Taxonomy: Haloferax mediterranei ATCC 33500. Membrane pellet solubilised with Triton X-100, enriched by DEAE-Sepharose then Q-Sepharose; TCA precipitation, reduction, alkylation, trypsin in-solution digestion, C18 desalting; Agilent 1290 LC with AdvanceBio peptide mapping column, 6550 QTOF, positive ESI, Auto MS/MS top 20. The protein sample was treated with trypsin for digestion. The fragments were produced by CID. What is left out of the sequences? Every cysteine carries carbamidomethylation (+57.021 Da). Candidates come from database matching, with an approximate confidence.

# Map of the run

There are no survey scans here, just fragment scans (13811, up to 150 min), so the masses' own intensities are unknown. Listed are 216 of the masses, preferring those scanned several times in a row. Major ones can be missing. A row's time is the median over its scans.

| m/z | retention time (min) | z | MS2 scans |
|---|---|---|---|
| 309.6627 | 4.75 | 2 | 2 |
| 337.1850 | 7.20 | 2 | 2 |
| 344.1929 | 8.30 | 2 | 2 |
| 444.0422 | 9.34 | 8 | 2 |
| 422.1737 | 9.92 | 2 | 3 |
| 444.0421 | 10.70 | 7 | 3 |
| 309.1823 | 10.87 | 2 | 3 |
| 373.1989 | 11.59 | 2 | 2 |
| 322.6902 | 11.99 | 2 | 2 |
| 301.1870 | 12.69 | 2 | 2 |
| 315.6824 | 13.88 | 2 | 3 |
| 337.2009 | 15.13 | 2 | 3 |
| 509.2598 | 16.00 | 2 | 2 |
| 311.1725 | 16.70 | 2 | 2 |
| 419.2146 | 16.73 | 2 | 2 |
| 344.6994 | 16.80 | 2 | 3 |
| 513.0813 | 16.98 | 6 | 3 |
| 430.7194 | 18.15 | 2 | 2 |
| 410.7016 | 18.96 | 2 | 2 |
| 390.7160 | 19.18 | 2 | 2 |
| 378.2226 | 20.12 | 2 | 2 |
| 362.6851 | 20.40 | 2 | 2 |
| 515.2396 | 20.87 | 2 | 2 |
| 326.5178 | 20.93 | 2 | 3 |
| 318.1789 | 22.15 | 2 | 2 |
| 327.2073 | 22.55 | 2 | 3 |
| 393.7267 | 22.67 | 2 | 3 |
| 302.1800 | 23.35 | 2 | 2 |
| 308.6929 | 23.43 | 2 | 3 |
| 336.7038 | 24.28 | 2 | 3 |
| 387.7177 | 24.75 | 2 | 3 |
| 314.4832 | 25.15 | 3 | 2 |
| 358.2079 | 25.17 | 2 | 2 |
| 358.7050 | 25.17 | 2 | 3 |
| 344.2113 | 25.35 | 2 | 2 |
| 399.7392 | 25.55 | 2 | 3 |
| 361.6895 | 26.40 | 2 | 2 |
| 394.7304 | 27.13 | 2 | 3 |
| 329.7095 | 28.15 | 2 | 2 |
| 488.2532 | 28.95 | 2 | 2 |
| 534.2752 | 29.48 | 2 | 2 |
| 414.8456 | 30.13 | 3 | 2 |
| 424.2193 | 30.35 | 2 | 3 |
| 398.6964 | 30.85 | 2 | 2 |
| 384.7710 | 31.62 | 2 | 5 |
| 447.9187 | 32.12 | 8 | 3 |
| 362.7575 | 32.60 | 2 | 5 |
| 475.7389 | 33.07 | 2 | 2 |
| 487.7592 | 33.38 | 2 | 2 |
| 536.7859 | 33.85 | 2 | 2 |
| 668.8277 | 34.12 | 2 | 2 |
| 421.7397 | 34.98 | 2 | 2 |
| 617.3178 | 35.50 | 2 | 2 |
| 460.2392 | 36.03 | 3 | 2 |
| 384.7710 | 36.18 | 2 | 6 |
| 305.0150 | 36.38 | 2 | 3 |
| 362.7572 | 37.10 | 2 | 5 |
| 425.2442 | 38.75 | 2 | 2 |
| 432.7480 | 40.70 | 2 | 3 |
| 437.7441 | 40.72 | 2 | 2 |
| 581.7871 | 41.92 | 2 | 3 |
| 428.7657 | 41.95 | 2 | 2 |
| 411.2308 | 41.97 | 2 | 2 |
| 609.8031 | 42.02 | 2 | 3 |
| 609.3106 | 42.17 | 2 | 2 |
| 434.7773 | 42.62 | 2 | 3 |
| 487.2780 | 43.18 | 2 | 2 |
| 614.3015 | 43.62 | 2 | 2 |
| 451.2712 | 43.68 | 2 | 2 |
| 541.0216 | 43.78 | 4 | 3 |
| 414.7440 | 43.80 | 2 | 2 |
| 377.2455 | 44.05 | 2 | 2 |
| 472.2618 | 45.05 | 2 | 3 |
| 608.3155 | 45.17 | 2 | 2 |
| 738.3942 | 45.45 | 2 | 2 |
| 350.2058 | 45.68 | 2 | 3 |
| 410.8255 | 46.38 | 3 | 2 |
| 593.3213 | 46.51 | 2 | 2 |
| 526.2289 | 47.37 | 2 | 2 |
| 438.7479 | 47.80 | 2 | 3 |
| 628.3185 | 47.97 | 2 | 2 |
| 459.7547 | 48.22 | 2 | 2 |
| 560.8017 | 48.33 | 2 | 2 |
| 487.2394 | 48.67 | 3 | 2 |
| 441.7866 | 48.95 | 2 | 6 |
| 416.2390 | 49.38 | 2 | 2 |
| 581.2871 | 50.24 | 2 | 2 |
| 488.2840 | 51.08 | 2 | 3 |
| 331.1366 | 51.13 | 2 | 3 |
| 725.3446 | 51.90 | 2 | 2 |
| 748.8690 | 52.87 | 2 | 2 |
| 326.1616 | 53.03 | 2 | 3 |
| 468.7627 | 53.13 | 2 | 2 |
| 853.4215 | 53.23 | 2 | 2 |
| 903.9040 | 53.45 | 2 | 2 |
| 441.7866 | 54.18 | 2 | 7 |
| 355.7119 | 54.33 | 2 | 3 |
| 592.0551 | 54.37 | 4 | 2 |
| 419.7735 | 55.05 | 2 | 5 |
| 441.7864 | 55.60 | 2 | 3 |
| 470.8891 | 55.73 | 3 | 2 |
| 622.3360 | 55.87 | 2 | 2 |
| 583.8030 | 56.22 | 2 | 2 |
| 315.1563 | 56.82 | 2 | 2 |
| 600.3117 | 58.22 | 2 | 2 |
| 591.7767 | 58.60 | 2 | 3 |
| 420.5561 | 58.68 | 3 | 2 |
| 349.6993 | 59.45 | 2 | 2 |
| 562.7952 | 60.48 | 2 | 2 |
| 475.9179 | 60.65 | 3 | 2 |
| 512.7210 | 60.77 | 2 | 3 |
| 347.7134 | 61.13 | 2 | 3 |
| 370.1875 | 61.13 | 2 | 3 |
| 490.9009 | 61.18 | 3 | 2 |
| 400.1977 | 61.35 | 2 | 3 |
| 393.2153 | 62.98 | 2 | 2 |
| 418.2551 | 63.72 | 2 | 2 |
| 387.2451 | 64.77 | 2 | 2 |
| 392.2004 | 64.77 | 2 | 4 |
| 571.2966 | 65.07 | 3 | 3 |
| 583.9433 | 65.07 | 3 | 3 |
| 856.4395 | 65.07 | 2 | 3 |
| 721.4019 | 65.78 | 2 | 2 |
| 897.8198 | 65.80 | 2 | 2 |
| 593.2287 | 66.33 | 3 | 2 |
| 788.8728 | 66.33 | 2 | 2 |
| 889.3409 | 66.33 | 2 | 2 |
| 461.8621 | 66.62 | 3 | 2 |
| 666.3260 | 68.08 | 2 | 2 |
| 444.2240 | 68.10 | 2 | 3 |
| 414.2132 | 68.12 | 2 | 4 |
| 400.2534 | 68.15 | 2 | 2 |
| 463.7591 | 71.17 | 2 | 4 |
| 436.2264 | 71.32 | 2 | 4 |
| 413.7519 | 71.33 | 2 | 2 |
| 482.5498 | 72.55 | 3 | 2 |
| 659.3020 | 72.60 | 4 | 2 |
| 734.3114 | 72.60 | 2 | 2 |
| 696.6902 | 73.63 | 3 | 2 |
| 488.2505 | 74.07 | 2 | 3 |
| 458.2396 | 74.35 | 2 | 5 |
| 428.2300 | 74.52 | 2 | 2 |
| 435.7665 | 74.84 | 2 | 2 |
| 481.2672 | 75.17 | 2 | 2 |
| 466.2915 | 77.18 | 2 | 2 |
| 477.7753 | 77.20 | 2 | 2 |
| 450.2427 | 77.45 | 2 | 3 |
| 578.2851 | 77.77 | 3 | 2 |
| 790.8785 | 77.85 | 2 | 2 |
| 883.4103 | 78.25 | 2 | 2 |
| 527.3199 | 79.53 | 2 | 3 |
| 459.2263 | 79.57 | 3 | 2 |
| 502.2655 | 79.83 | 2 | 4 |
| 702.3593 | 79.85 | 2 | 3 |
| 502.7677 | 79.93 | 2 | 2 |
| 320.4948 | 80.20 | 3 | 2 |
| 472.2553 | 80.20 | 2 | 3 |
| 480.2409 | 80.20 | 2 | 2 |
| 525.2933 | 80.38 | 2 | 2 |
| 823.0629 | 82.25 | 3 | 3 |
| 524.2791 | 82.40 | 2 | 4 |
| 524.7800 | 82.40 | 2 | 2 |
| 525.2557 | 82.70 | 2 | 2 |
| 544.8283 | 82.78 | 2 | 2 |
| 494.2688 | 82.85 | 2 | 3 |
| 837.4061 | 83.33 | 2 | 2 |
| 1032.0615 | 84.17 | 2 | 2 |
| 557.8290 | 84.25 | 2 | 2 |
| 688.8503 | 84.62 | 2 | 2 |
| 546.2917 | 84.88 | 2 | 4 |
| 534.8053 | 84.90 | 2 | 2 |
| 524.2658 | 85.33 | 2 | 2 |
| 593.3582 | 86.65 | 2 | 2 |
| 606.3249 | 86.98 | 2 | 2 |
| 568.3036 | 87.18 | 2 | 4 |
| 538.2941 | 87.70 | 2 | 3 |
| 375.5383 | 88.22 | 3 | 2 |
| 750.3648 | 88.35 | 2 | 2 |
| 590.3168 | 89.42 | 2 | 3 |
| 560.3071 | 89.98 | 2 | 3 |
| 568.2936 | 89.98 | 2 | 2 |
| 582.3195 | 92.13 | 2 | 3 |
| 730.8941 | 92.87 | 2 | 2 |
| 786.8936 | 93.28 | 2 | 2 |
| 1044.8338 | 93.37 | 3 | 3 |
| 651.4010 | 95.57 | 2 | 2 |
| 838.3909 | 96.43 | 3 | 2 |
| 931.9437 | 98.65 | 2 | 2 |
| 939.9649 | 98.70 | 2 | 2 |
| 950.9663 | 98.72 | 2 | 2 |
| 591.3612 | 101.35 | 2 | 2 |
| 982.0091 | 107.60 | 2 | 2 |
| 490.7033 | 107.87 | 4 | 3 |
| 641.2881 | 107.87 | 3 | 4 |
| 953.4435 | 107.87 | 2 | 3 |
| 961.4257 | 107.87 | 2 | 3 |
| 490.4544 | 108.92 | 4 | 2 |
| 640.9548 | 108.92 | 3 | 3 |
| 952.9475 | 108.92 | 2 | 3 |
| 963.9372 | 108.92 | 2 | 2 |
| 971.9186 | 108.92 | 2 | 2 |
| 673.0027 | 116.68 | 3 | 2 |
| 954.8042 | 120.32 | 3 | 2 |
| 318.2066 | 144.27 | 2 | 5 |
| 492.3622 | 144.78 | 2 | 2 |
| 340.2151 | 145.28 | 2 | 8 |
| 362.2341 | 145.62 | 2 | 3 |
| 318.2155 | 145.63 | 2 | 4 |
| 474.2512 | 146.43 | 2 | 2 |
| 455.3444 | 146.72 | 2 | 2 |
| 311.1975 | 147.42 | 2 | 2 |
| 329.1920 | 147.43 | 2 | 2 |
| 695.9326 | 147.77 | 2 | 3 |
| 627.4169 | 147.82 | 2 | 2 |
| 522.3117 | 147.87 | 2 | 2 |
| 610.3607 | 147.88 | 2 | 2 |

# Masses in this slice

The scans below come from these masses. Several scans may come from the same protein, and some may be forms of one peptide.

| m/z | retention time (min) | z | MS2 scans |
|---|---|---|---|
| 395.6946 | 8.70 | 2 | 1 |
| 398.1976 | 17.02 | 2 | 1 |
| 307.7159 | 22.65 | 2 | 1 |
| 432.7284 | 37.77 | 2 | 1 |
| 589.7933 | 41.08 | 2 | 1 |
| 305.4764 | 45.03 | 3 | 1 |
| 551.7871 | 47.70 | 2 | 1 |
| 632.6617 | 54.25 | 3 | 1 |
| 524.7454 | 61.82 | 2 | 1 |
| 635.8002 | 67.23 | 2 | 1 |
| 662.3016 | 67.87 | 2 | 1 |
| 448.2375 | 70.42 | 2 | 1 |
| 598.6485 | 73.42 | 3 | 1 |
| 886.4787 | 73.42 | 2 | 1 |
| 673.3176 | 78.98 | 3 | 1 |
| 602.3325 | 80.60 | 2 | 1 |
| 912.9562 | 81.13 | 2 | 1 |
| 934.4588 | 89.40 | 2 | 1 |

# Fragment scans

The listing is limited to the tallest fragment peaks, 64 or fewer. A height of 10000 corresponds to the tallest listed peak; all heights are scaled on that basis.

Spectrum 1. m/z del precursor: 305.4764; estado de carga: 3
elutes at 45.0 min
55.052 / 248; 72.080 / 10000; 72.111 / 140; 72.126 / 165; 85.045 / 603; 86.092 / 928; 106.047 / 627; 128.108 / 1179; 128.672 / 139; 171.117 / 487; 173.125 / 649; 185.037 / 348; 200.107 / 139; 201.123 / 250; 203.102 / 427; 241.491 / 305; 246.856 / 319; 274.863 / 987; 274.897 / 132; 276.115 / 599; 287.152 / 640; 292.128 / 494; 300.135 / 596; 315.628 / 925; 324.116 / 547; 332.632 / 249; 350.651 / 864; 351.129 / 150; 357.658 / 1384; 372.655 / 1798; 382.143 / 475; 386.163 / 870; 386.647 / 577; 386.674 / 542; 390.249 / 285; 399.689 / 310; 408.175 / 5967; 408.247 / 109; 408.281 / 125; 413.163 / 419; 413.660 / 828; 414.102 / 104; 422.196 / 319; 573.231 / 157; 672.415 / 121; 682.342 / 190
Call: not identified

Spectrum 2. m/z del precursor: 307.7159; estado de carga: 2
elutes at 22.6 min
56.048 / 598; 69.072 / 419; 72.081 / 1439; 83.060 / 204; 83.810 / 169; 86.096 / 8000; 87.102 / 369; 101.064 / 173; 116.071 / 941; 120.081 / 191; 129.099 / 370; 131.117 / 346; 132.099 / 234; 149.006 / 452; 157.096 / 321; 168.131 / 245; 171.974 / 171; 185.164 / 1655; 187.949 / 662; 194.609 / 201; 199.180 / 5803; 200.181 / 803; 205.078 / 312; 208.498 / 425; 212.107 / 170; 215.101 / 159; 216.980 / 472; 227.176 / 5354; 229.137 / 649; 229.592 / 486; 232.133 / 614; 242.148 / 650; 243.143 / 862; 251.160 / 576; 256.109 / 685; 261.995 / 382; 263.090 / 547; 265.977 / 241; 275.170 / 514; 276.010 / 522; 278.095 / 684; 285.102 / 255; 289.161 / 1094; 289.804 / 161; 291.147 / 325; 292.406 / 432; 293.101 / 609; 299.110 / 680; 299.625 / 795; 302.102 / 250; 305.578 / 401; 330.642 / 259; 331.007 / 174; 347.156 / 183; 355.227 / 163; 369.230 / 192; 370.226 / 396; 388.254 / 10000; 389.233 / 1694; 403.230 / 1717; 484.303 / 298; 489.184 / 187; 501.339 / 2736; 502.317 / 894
Call: no reliable match

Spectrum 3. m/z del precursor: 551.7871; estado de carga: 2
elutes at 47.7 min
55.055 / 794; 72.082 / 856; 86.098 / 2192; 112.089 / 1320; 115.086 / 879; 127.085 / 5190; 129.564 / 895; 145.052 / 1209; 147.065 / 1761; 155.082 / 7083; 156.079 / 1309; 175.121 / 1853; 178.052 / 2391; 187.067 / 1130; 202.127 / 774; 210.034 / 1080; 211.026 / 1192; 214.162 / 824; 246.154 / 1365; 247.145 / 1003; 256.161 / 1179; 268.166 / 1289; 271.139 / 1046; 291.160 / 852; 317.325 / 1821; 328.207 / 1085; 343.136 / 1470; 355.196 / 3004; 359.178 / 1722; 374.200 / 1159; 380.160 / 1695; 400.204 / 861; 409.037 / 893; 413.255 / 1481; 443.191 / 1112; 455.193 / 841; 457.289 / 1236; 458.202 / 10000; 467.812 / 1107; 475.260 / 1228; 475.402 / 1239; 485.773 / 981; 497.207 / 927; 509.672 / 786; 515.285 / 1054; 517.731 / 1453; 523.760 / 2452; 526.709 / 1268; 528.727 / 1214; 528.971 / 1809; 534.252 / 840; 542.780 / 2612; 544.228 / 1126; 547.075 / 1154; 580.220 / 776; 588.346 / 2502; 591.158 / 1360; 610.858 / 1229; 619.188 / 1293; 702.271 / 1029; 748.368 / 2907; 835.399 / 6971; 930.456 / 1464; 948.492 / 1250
Call: GPLSCLTQAR (very strong, 99%)
Ions assigned: internal PLSC at 458.202 | b2 at 155.082 | y7 at 835.399 | a2 at 127.085 | b4 at 355.196 | y6 at 748.368 | prec-H2O^2+ at 542.780 | y5 at 588.346 | Imm-L/I at 86.098 | y1 at 175.121 | y2 at 246.154 | b3 at 268.166 | y8 at 948.492 | y4 at 475.260

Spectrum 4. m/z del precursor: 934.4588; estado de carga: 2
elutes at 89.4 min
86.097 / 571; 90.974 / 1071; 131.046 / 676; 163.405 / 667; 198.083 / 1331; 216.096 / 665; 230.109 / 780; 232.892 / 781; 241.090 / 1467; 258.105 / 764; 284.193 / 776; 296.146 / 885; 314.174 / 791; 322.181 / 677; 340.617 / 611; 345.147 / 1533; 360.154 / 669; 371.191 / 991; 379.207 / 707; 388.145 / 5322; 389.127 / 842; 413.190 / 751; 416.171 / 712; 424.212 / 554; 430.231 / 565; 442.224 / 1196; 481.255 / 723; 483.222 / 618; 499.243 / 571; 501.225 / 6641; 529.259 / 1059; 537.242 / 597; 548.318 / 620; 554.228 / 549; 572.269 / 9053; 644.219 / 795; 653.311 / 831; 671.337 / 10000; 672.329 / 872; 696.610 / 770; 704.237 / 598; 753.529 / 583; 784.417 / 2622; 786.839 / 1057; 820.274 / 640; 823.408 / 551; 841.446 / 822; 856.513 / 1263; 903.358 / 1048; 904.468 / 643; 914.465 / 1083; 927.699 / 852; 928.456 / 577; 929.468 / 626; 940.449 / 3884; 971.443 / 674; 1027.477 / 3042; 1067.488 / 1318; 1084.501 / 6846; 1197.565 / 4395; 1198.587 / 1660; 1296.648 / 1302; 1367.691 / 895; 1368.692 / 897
Call: (+43.01)-SQEIAVIGSPDFTTGFR (strong, 90%)
Ions assigned: b6 at 671.337 | b5 at 572.269 | y10 at 1084.501 | b4 at 501.225 | b3 at 388.145 | y8 at 940.449 | y9 at 1027.477 | b7 at 784.417 | b2-H2O at 241.090 | y10-NH3 at 1067.488 | y12 at 1296.648 | internal QEIA at 442.224 | internal QEI at 371.191 | y13 iso1 at 1368.692 | y13 at 1367.691 | b8 at 841.446 | internal IAV at 284.193 | y3 at 379.207 | y2 at 322.181 | b1 at 131.046 | a3 at 360.154 | b4-H2O at 483.222 | b9 at 928.456 | Imm-L/I at 86.097

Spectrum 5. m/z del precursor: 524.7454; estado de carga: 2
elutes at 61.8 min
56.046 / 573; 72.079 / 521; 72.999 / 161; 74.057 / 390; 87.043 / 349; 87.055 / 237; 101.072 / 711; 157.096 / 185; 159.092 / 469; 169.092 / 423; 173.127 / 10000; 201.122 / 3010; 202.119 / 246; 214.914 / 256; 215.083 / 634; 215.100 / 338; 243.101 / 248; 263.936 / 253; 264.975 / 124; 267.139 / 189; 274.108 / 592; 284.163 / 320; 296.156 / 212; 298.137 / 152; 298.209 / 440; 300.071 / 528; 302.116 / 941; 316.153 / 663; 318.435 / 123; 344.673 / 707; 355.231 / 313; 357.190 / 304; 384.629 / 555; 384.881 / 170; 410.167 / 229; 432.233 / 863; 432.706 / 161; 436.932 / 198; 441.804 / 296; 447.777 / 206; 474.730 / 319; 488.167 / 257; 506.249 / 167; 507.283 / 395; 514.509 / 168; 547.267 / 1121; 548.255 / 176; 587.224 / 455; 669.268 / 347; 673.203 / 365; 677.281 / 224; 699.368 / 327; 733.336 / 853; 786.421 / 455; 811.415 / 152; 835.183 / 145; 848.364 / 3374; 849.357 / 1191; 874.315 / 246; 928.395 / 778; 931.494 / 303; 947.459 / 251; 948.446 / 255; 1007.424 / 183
Call: TVDWDAWR (strong, 95%)
Ions assigned: a2 at 173.127 | y6 at 848.364 | b2 at 201.122 | y3 at 432.233 | y5 at 733.336 | b3 at 316.153 | Imm-V at 72.079 | Imm-W at 159.092 | internal VD at 215.100 | b3-H2O at 298.137

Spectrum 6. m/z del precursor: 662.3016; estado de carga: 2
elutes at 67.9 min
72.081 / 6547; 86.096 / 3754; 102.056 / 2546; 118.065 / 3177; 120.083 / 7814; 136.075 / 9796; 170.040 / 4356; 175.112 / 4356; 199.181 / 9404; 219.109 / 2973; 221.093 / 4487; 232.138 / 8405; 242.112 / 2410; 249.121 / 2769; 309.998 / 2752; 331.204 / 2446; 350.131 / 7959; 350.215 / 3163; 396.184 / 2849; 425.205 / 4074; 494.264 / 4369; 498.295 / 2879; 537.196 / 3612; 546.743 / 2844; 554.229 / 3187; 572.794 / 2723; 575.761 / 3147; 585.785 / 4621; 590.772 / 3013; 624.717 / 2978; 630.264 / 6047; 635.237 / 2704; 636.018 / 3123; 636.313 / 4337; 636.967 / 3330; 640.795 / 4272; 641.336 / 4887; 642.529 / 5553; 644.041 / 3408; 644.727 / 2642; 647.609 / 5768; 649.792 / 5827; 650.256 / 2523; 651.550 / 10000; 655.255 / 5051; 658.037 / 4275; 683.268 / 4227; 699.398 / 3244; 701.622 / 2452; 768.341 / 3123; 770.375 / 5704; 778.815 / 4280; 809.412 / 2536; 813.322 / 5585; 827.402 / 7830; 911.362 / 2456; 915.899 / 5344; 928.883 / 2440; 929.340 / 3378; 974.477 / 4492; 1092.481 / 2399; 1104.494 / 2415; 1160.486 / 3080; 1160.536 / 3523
Call: YGEFGEFYVGR (very strong, 99%)
Ions assigned: Imm-Y at 136.075 | y2 at 232.138 | b3 at 350.131 | y7 at 827.402 | Imm-F at 120.083 | Imm-V at 72.081 | y6 at 770.375 | y5 at 641.336 | y8 at 974.477 | b2 at 221.093 | y4 at 494.264 | b6 at 683.268 | y10 at 1160.536 | b5 at 554.229 | y3 at 331.204 | b9 at 1092.481

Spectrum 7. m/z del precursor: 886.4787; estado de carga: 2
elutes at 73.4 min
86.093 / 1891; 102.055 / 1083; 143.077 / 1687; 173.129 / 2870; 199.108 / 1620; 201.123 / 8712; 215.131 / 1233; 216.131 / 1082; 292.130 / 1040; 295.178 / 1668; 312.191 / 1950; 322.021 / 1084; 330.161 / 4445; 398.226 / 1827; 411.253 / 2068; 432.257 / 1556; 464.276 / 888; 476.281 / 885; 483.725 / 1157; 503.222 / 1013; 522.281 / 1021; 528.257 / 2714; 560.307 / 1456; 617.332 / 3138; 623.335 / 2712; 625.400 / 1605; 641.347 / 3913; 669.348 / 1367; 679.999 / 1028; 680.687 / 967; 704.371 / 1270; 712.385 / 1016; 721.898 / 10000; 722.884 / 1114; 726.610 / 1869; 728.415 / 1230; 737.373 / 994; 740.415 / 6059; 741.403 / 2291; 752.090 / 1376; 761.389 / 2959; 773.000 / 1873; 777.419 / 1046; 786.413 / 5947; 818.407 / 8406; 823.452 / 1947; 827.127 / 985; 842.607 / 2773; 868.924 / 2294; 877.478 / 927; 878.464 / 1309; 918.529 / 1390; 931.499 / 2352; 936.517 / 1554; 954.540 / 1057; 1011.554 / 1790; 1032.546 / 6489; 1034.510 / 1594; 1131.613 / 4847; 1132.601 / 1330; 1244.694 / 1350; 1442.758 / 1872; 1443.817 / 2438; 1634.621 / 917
Call: SIEPTLVTLGGSGGASGLR (very strong, 99%)
Ions assigned: y16^2+ at 721.898 | b2 at 201.123 | y10 at 818.407 | y12 at 1032.546 | b7 at 740.415 | y17^2+ at 786.413 | y13 at 1131.613 | b3 at 330.161 | b6 at 641.347 | y7 at 617.332 | y9 at 761.389 | a2 at 173.129 | b5 at 528.257 | b6-H2O at 623.335 | y11 at 931.499 | internal PTL at 312.191 | b8-H2O at 823.452 | b10 at 1011.554 | internal PT at 199.108 | y4 at 432.257 | y6 at 560.307 | y14 at 1244.694 | y8 at 704.371 | Imm-E at 102.055 | b9 at 954.540 | y17-H2O^2+ at 777.419 | prec-H2O^2+ at 877.478

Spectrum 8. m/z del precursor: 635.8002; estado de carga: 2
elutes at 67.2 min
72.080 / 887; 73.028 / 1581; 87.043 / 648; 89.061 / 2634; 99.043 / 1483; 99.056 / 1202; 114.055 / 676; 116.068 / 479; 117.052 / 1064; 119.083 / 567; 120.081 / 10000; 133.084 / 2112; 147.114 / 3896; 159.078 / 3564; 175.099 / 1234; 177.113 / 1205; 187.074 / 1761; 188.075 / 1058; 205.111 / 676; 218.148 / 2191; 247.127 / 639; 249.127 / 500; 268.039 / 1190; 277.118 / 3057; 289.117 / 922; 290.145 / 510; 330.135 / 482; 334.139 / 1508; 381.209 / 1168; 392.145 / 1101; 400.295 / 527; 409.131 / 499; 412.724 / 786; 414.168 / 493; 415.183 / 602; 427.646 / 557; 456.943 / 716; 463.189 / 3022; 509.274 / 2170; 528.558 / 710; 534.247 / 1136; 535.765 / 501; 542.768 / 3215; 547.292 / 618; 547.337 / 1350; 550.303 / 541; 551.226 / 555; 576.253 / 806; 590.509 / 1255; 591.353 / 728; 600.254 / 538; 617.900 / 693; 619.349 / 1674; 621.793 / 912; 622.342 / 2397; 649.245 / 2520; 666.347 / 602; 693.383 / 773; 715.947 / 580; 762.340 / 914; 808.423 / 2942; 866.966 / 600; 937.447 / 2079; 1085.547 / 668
Call: DAFEDALQYAK (very strong, 99%)
Ions assigned: Imm-F at 120.081 | y1 at 147.114 | a2 at 159.078 | y9^2+ at 542.768 | internal FE at 277.118 | b4 at 463.189 | y7 at 808.423 | b6 at 649.245 | y2 at 218.148 | y4 at 509.274 | y8 at 937.447 | b2 at 187.074 | b3 at 334.139 | y3 at 381.209 | y9-NH3^2+ at 534.247 | internal FED at 392.145 | b7 at 762.340 | y6 at 693.383

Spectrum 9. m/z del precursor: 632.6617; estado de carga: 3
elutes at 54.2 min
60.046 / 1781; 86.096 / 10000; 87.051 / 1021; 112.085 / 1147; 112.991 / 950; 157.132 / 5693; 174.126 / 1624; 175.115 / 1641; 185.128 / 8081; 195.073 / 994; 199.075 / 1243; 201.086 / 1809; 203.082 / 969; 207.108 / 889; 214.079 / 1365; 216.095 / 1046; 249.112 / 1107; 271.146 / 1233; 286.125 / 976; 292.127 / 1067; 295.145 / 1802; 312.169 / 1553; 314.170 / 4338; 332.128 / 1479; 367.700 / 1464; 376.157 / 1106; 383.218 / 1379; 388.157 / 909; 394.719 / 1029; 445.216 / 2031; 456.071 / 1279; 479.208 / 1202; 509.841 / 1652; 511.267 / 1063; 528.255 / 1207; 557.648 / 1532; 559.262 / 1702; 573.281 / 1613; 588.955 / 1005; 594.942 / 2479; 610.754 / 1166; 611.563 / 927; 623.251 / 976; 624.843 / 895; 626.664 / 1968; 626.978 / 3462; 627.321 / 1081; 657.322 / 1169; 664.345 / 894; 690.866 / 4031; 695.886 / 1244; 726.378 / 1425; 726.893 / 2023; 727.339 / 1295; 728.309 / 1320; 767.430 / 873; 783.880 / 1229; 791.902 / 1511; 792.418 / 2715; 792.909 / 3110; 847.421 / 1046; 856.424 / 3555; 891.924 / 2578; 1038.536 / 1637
Call: LAEMATQITNAQLQAHR (strong, 90%)
Ions assigned: Imm-L/I at 86.096 | b2 at 185.128 | a2 at 157.132 | b3 at 314.170 | y12^2+ at 690.866 | y15^2+ at 856.424 | prec-NH3^3+ at 626.978 | b4 at 445.216 | prec-H2O^3+ at 626.664 | internal AE at 201.086 | y2-NH3 at 295.145 | y1 at 175.115 | y9 at 1038.536 | y14^2+ at 791.902 | y13^2+ at 726.378 | y3 at 383.218 | b7-NH3 at 728.309 | b7-H2O at 727.339 | Imm-R-NH3 at 112.085 | y4 at 511.267 | y15-H2O^2+ at 847.421 | internal TN at 216.095 | internal MA at 203.082

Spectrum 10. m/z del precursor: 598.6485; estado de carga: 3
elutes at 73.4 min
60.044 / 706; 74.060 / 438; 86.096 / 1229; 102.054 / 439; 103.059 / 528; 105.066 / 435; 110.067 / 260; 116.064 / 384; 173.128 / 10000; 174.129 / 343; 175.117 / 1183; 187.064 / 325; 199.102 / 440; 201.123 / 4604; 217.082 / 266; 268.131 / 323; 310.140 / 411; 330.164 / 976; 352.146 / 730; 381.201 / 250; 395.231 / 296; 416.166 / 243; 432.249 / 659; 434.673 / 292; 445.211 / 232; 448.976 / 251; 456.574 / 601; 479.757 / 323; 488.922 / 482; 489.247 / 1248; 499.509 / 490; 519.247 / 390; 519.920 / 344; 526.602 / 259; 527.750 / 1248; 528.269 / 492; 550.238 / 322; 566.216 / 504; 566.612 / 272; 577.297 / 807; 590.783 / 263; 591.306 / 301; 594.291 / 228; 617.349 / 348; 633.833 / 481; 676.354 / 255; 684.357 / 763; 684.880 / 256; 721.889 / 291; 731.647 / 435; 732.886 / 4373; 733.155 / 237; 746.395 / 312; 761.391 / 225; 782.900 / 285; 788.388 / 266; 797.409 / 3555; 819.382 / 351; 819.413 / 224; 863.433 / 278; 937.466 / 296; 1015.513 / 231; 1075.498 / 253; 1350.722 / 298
Call: no reliable match

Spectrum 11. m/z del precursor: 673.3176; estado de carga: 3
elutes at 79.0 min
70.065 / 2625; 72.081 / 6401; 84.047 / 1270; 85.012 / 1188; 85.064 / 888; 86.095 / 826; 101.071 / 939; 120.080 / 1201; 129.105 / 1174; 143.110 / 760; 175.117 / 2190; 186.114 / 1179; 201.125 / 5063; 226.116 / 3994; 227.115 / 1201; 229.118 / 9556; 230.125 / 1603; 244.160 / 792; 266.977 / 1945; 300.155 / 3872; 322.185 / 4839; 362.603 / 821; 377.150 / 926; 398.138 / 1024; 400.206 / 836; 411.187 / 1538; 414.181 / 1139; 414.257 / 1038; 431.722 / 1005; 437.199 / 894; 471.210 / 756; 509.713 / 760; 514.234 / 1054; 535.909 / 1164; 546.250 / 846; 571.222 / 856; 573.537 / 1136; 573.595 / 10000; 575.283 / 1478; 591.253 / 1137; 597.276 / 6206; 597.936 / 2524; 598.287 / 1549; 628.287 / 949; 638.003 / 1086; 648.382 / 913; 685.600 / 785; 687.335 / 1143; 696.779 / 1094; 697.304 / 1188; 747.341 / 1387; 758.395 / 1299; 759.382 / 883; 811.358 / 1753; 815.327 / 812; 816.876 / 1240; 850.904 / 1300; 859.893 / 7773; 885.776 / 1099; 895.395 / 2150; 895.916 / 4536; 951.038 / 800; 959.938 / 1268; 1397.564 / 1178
Call: VEAPQTDEGWFALHDFR (very strong, 99%)
Ions assigned: b2 at 229.118 | y14^2+ at 859.893 | Imm-V at 72.081 | y15^3+ at 597.276 | a2 at 201.125 | y2 at 322.185 | internal PQ at 226.116 | b3 at 300.155 | Imm-P at 70.065 | y1 at 175.117 | y13^2+ at 811.358 | y12^2+ at 747.341 | y14-H2O^2+ at 850.904 | y6 at 758.395 | y16^2+ at 959.938 | Imm-F at 120.080 | Imm-Q at 101.071 | Imm-L/I at 86.095

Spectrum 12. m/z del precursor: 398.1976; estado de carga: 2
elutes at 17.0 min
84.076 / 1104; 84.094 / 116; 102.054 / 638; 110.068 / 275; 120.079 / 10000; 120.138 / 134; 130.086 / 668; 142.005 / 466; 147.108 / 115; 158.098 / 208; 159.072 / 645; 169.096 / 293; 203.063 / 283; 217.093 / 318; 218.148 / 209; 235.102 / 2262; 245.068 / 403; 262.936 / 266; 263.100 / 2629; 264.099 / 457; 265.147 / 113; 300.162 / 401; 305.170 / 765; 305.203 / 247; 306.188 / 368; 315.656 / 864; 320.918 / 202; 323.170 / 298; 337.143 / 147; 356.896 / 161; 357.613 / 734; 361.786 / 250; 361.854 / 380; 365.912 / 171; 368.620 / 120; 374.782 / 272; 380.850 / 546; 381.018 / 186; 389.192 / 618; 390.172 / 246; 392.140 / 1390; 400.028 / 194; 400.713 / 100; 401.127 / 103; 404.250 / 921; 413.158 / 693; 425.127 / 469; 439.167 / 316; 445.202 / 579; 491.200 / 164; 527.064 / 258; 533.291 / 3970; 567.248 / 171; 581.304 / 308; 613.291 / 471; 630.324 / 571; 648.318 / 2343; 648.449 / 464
Call: FDEVSAK (strong, 90%)
Ions assigned: Imm-F at 120.079 | y5 at 533.291 | b2 at 263.100 | y6 at 648.318 | a2 at 235.102 | b3 at 392.140 | y4 at 404.250 | y6-H2O^2+ at 315.656 | y1-NH3 at 130.086 | Imm-E at 102.054 | prec-H2O^2+ at 389.192 | y2 at 218.148

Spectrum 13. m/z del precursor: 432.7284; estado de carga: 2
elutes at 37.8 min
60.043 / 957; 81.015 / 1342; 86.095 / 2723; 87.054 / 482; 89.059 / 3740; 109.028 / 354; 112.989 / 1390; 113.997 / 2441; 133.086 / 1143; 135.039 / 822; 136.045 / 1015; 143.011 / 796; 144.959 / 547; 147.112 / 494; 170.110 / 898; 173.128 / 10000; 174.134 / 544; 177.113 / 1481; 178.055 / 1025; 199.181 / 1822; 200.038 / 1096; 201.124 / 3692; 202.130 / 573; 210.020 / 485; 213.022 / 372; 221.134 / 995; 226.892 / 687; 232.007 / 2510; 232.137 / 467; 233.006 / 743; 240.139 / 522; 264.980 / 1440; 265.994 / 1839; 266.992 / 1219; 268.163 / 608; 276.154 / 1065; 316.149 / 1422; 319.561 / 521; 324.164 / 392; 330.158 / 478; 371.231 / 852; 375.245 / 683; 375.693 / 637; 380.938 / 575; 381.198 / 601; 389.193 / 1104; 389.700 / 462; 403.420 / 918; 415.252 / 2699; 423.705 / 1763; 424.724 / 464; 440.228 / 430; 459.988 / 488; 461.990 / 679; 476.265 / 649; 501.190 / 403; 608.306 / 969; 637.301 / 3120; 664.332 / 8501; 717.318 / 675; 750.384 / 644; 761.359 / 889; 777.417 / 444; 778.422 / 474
Call: SLGMSIEK (strong, 95%)
Ions assigned: a2 at 173.128 | y6 at 664.332 | b2 at 201.124 | Imm-L/I at 86.095 | b4 at 389.193 | y2 at 276.154 | a1 at 60.043 | y3-H2O at 371.231 | y4 at 476.265 | b3-H2O at 240.139 | y1 at 147.112 | y7 at 777.417

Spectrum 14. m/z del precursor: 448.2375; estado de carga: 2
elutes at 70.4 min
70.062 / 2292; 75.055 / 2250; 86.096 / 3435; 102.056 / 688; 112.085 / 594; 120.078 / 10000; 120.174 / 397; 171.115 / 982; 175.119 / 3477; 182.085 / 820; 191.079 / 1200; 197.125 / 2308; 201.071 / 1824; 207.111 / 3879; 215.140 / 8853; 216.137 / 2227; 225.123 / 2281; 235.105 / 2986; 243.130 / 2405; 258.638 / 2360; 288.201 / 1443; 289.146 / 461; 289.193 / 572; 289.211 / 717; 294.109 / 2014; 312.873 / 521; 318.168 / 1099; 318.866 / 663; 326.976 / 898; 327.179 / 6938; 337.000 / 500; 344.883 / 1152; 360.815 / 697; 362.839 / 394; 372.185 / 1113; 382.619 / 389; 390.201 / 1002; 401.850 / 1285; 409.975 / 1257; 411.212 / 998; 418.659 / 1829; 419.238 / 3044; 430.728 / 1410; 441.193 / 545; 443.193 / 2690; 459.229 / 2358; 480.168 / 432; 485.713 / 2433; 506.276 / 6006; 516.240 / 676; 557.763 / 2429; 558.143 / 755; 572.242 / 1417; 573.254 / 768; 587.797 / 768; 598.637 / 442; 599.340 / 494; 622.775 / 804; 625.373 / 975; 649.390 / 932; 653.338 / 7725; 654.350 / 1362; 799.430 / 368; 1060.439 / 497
Call: ELFSMLR (very strong, 98%)
Ions assigned: a2 at 215.140 | y5 at 653.338 | y5^2+ at 327.179 | y4 at 506.276 | internal FS-CO at 207.111 | y1 at 175.119 | Imm-L/I at 86.096 | y3 at 419.238 | internal FS at 235.105 | b2 at 243.130 | b4-H2O at 459.229 | b2-H2O at 225.123 | y2 at 288.201 | b3-H2O at 372.185 | y5-H2O^2+ at 318.168 | b3 at 390.201 | a1 at 102.056 | Imm-R-NH3 at 112.085

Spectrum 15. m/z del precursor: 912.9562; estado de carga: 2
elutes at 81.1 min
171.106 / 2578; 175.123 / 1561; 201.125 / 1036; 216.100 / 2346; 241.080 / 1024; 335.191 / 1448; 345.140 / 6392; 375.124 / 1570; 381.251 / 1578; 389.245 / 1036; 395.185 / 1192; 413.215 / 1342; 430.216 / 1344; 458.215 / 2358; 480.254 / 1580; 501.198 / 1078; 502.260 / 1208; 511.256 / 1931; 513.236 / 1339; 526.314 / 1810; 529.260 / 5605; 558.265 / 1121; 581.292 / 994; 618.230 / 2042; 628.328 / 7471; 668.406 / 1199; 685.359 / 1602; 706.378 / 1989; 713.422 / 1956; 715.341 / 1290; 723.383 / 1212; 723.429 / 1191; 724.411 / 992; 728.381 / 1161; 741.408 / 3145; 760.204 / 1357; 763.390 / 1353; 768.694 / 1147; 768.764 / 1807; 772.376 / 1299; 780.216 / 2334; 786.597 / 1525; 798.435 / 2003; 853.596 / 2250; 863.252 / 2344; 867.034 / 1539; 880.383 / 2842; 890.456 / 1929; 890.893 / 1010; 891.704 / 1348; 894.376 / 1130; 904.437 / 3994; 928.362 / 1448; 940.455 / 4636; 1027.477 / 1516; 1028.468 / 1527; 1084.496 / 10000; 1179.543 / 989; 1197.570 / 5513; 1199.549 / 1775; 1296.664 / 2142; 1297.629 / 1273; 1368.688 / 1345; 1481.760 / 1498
Against scan 4, the neutral mass is about 43.01 Da lighter. The peaks in common include that scan's y8, y9, y10 and y12. Moved by the same mass: scan 4's b3 to 345.140, b5 to 529.260, b6 to 628.328, b7 to 741.408, b8 to 798.435.
Call: SQEIAVIGSPDFTTGFR (very strong, 99%)
Ions assigned: y10 at 1084.496 | b6 at 628.328 | b3 at 345.140 | b5 at 529.260 | y11 at 1197.570 | y8 at 940.455 | prec-NH3^2+ at 904.437 | b7 at 741.408 | b2 at 216.100 | y12 at 1296.664 | b8 at 798.435 | a7 at 713.422 | b5-H2O at 511.256 | y4 at 480.254 | y9 at 1027.477 | y6 at 728.381

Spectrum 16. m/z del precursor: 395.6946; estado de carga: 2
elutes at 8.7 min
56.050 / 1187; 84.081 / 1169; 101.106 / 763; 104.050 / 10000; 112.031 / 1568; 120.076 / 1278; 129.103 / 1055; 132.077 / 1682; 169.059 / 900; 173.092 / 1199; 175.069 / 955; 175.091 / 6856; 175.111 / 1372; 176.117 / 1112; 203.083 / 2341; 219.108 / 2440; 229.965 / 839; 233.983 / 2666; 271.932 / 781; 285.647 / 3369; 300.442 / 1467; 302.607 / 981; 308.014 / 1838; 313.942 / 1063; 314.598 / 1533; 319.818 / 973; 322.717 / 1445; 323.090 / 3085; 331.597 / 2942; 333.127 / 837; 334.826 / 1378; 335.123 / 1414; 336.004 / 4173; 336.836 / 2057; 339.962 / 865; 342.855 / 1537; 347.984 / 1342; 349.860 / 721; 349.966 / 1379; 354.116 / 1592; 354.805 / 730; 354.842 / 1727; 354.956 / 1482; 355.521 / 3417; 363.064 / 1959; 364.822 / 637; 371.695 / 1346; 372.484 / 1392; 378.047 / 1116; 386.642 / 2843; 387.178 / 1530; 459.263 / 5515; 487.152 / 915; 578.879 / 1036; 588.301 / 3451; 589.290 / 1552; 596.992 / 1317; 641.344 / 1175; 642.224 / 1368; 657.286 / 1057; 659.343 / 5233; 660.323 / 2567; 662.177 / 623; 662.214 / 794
Call: MAEGQVR (moderate, 80%)
Ions assigned: Imm-M at 104.050 | a2 at 175.091 | y4 at 459.263 | y6 at 659.343 | y5 at 588.301 | b2 at 203.083 | prec-NH3^2+ at 387.178 | y6-H2O at 641.344

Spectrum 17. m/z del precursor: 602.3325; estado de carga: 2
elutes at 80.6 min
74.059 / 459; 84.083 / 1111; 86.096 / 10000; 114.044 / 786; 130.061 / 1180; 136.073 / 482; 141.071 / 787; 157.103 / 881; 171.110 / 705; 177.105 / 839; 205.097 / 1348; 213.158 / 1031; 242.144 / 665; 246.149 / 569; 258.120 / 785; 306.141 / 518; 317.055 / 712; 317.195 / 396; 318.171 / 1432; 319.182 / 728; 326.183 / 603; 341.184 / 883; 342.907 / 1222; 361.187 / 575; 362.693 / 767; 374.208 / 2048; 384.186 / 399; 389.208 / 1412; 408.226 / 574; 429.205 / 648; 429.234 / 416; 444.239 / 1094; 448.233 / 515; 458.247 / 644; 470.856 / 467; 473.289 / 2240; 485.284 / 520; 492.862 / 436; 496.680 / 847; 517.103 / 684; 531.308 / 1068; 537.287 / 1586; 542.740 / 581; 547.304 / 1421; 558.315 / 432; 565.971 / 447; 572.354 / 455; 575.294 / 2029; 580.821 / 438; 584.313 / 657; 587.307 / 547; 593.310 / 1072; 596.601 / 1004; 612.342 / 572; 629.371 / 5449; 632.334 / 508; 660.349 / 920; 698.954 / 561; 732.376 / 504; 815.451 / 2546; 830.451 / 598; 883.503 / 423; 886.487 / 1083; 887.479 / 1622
Call: FGIAWGVVGAAR (very strong, 99%)
Ions assigned: Imm-L/I at 86.096 | y7 at 629.371 | y8 at 815.451 | y5 at 473.289 | y4 at 374.208 | b5 at 575.294 | b9 at 887.479 | a5 at 547.304 | b2 at 205.097 | y9 at 886.487 | a2 at 177.105 | b8 at 830.451 | y8^2+ at 408.226 | y7-NH3 at 612.342 | y6 at 572.354 | y3 at 317.195

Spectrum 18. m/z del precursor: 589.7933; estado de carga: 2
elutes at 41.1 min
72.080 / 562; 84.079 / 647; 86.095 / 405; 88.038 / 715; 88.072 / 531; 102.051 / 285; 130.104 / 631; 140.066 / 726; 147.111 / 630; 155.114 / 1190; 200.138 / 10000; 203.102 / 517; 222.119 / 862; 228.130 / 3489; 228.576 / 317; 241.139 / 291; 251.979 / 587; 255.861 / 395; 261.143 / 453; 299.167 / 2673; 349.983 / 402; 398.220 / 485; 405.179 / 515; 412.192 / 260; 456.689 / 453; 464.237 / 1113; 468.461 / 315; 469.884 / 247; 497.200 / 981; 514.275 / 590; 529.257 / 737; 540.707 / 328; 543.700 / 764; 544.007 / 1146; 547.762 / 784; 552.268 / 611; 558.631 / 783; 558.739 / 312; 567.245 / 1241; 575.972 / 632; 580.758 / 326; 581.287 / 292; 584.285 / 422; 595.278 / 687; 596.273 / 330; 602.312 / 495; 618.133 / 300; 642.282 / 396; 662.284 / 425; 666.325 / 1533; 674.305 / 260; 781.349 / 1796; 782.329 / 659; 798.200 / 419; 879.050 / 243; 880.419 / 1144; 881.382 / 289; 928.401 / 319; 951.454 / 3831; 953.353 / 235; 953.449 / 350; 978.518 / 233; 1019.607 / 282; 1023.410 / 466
Call: NIAVDAMTTSR (very strong, 99%)
Ions assigned: a2 at 200.138 | y9 at 951.454 | b2 at 228.130 | b3 at 299.167 | y7 at 781.349 | y6 at 666.325 | y8 at 880.419 | y4 at 464.237 | Imm-D at 88.038 | y5 at 595.278 | Imm-V at 72.080 | internal TT at 203.102 | internal AMTT at 405.179 | Imm-L/I at 86.095 | prec-NH3^2+ at 581.287

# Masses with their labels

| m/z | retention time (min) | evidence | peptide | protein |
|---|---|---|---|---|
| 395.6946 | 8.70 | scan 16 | MAEGQVR (uncertain) | CBS domain-containing protein (I3RA03), if the peptide is right |
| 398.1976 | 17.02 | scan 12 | FDEVSAK | Heme-binding protein (I3R5Y9) |
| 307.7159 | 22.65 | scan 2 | no label | - |
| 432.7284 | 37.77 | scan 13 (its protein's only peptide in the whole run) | SLGMSIEK | btuC (rests on one peptide) |
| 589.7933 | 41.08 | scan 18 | NIAVDAMTTSR | CBS domain-containing protein (I3RA03) |
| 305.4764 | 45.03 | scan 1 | no label | - |
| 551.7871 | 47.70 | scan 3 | GPLSCLTQAR | glutaryl-CoA dehydrogenase (ETF) (I3R142) |
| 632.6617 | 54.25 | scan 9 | LAEMATQITNAQLQAHR | glutaryl-CoA dehydrogenase (ETF) (I3R142) |
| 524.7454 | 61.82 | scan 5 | TVDWDAWR | Heme-binding protein (I3R5Y9) |
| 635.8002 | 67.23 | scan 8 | DAFEDALQYAK | glutaryl-CoA dehydrogenase (ETF) (I3R142) |
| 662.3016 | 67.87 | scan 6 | YGEFGEFYVGR | Heme-binding protein (I3R5Y9) |
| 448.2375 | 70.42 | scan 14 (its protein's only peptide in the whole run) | ELFSMLR | hutG (rests on one peptide) |
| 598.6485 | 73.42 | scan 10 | no label | - |
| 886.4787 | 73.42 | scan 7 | SIEPTLVTLGGSGGASGLR | atpF |
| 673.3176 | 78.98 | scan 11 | VEAPQTDEGWFALHDFR | Heme-binding protein (I3R5Y9) |
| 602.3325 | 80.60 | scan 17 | FGIAWGVVGAAR | glutaryl-CoA dehydrogenase (ETF) (I3R142) |
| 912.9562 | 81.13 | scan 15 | SQEIAVIGSPDFTTGFR | atpF |
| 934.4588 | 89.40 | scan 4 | (+43.01)-SQEIAVIGSPDFTTGFR | atpF |

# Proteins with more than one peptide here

- Scans 3, 8, 9 and 17: 4 peptides of glutaryl-CoA dehydrogenase (ETF) (acd_1, I3R142). These scans cover residues 237-269 and 288-304 of its 387 residues.
- Scans 4, 7 and 15: 2 peptides of A-type ATP synthase subunit F (atpF, I3R1D0). These scans cover residues 2-18 and 74-92 of its 106 residues.
- Scans 5, 6, 11 and 12: 4 peptides of Heme-binding protein (HFX_1953, I3R5Y9). These scans cover residues 2-26 and 225-242 of its 511 residues.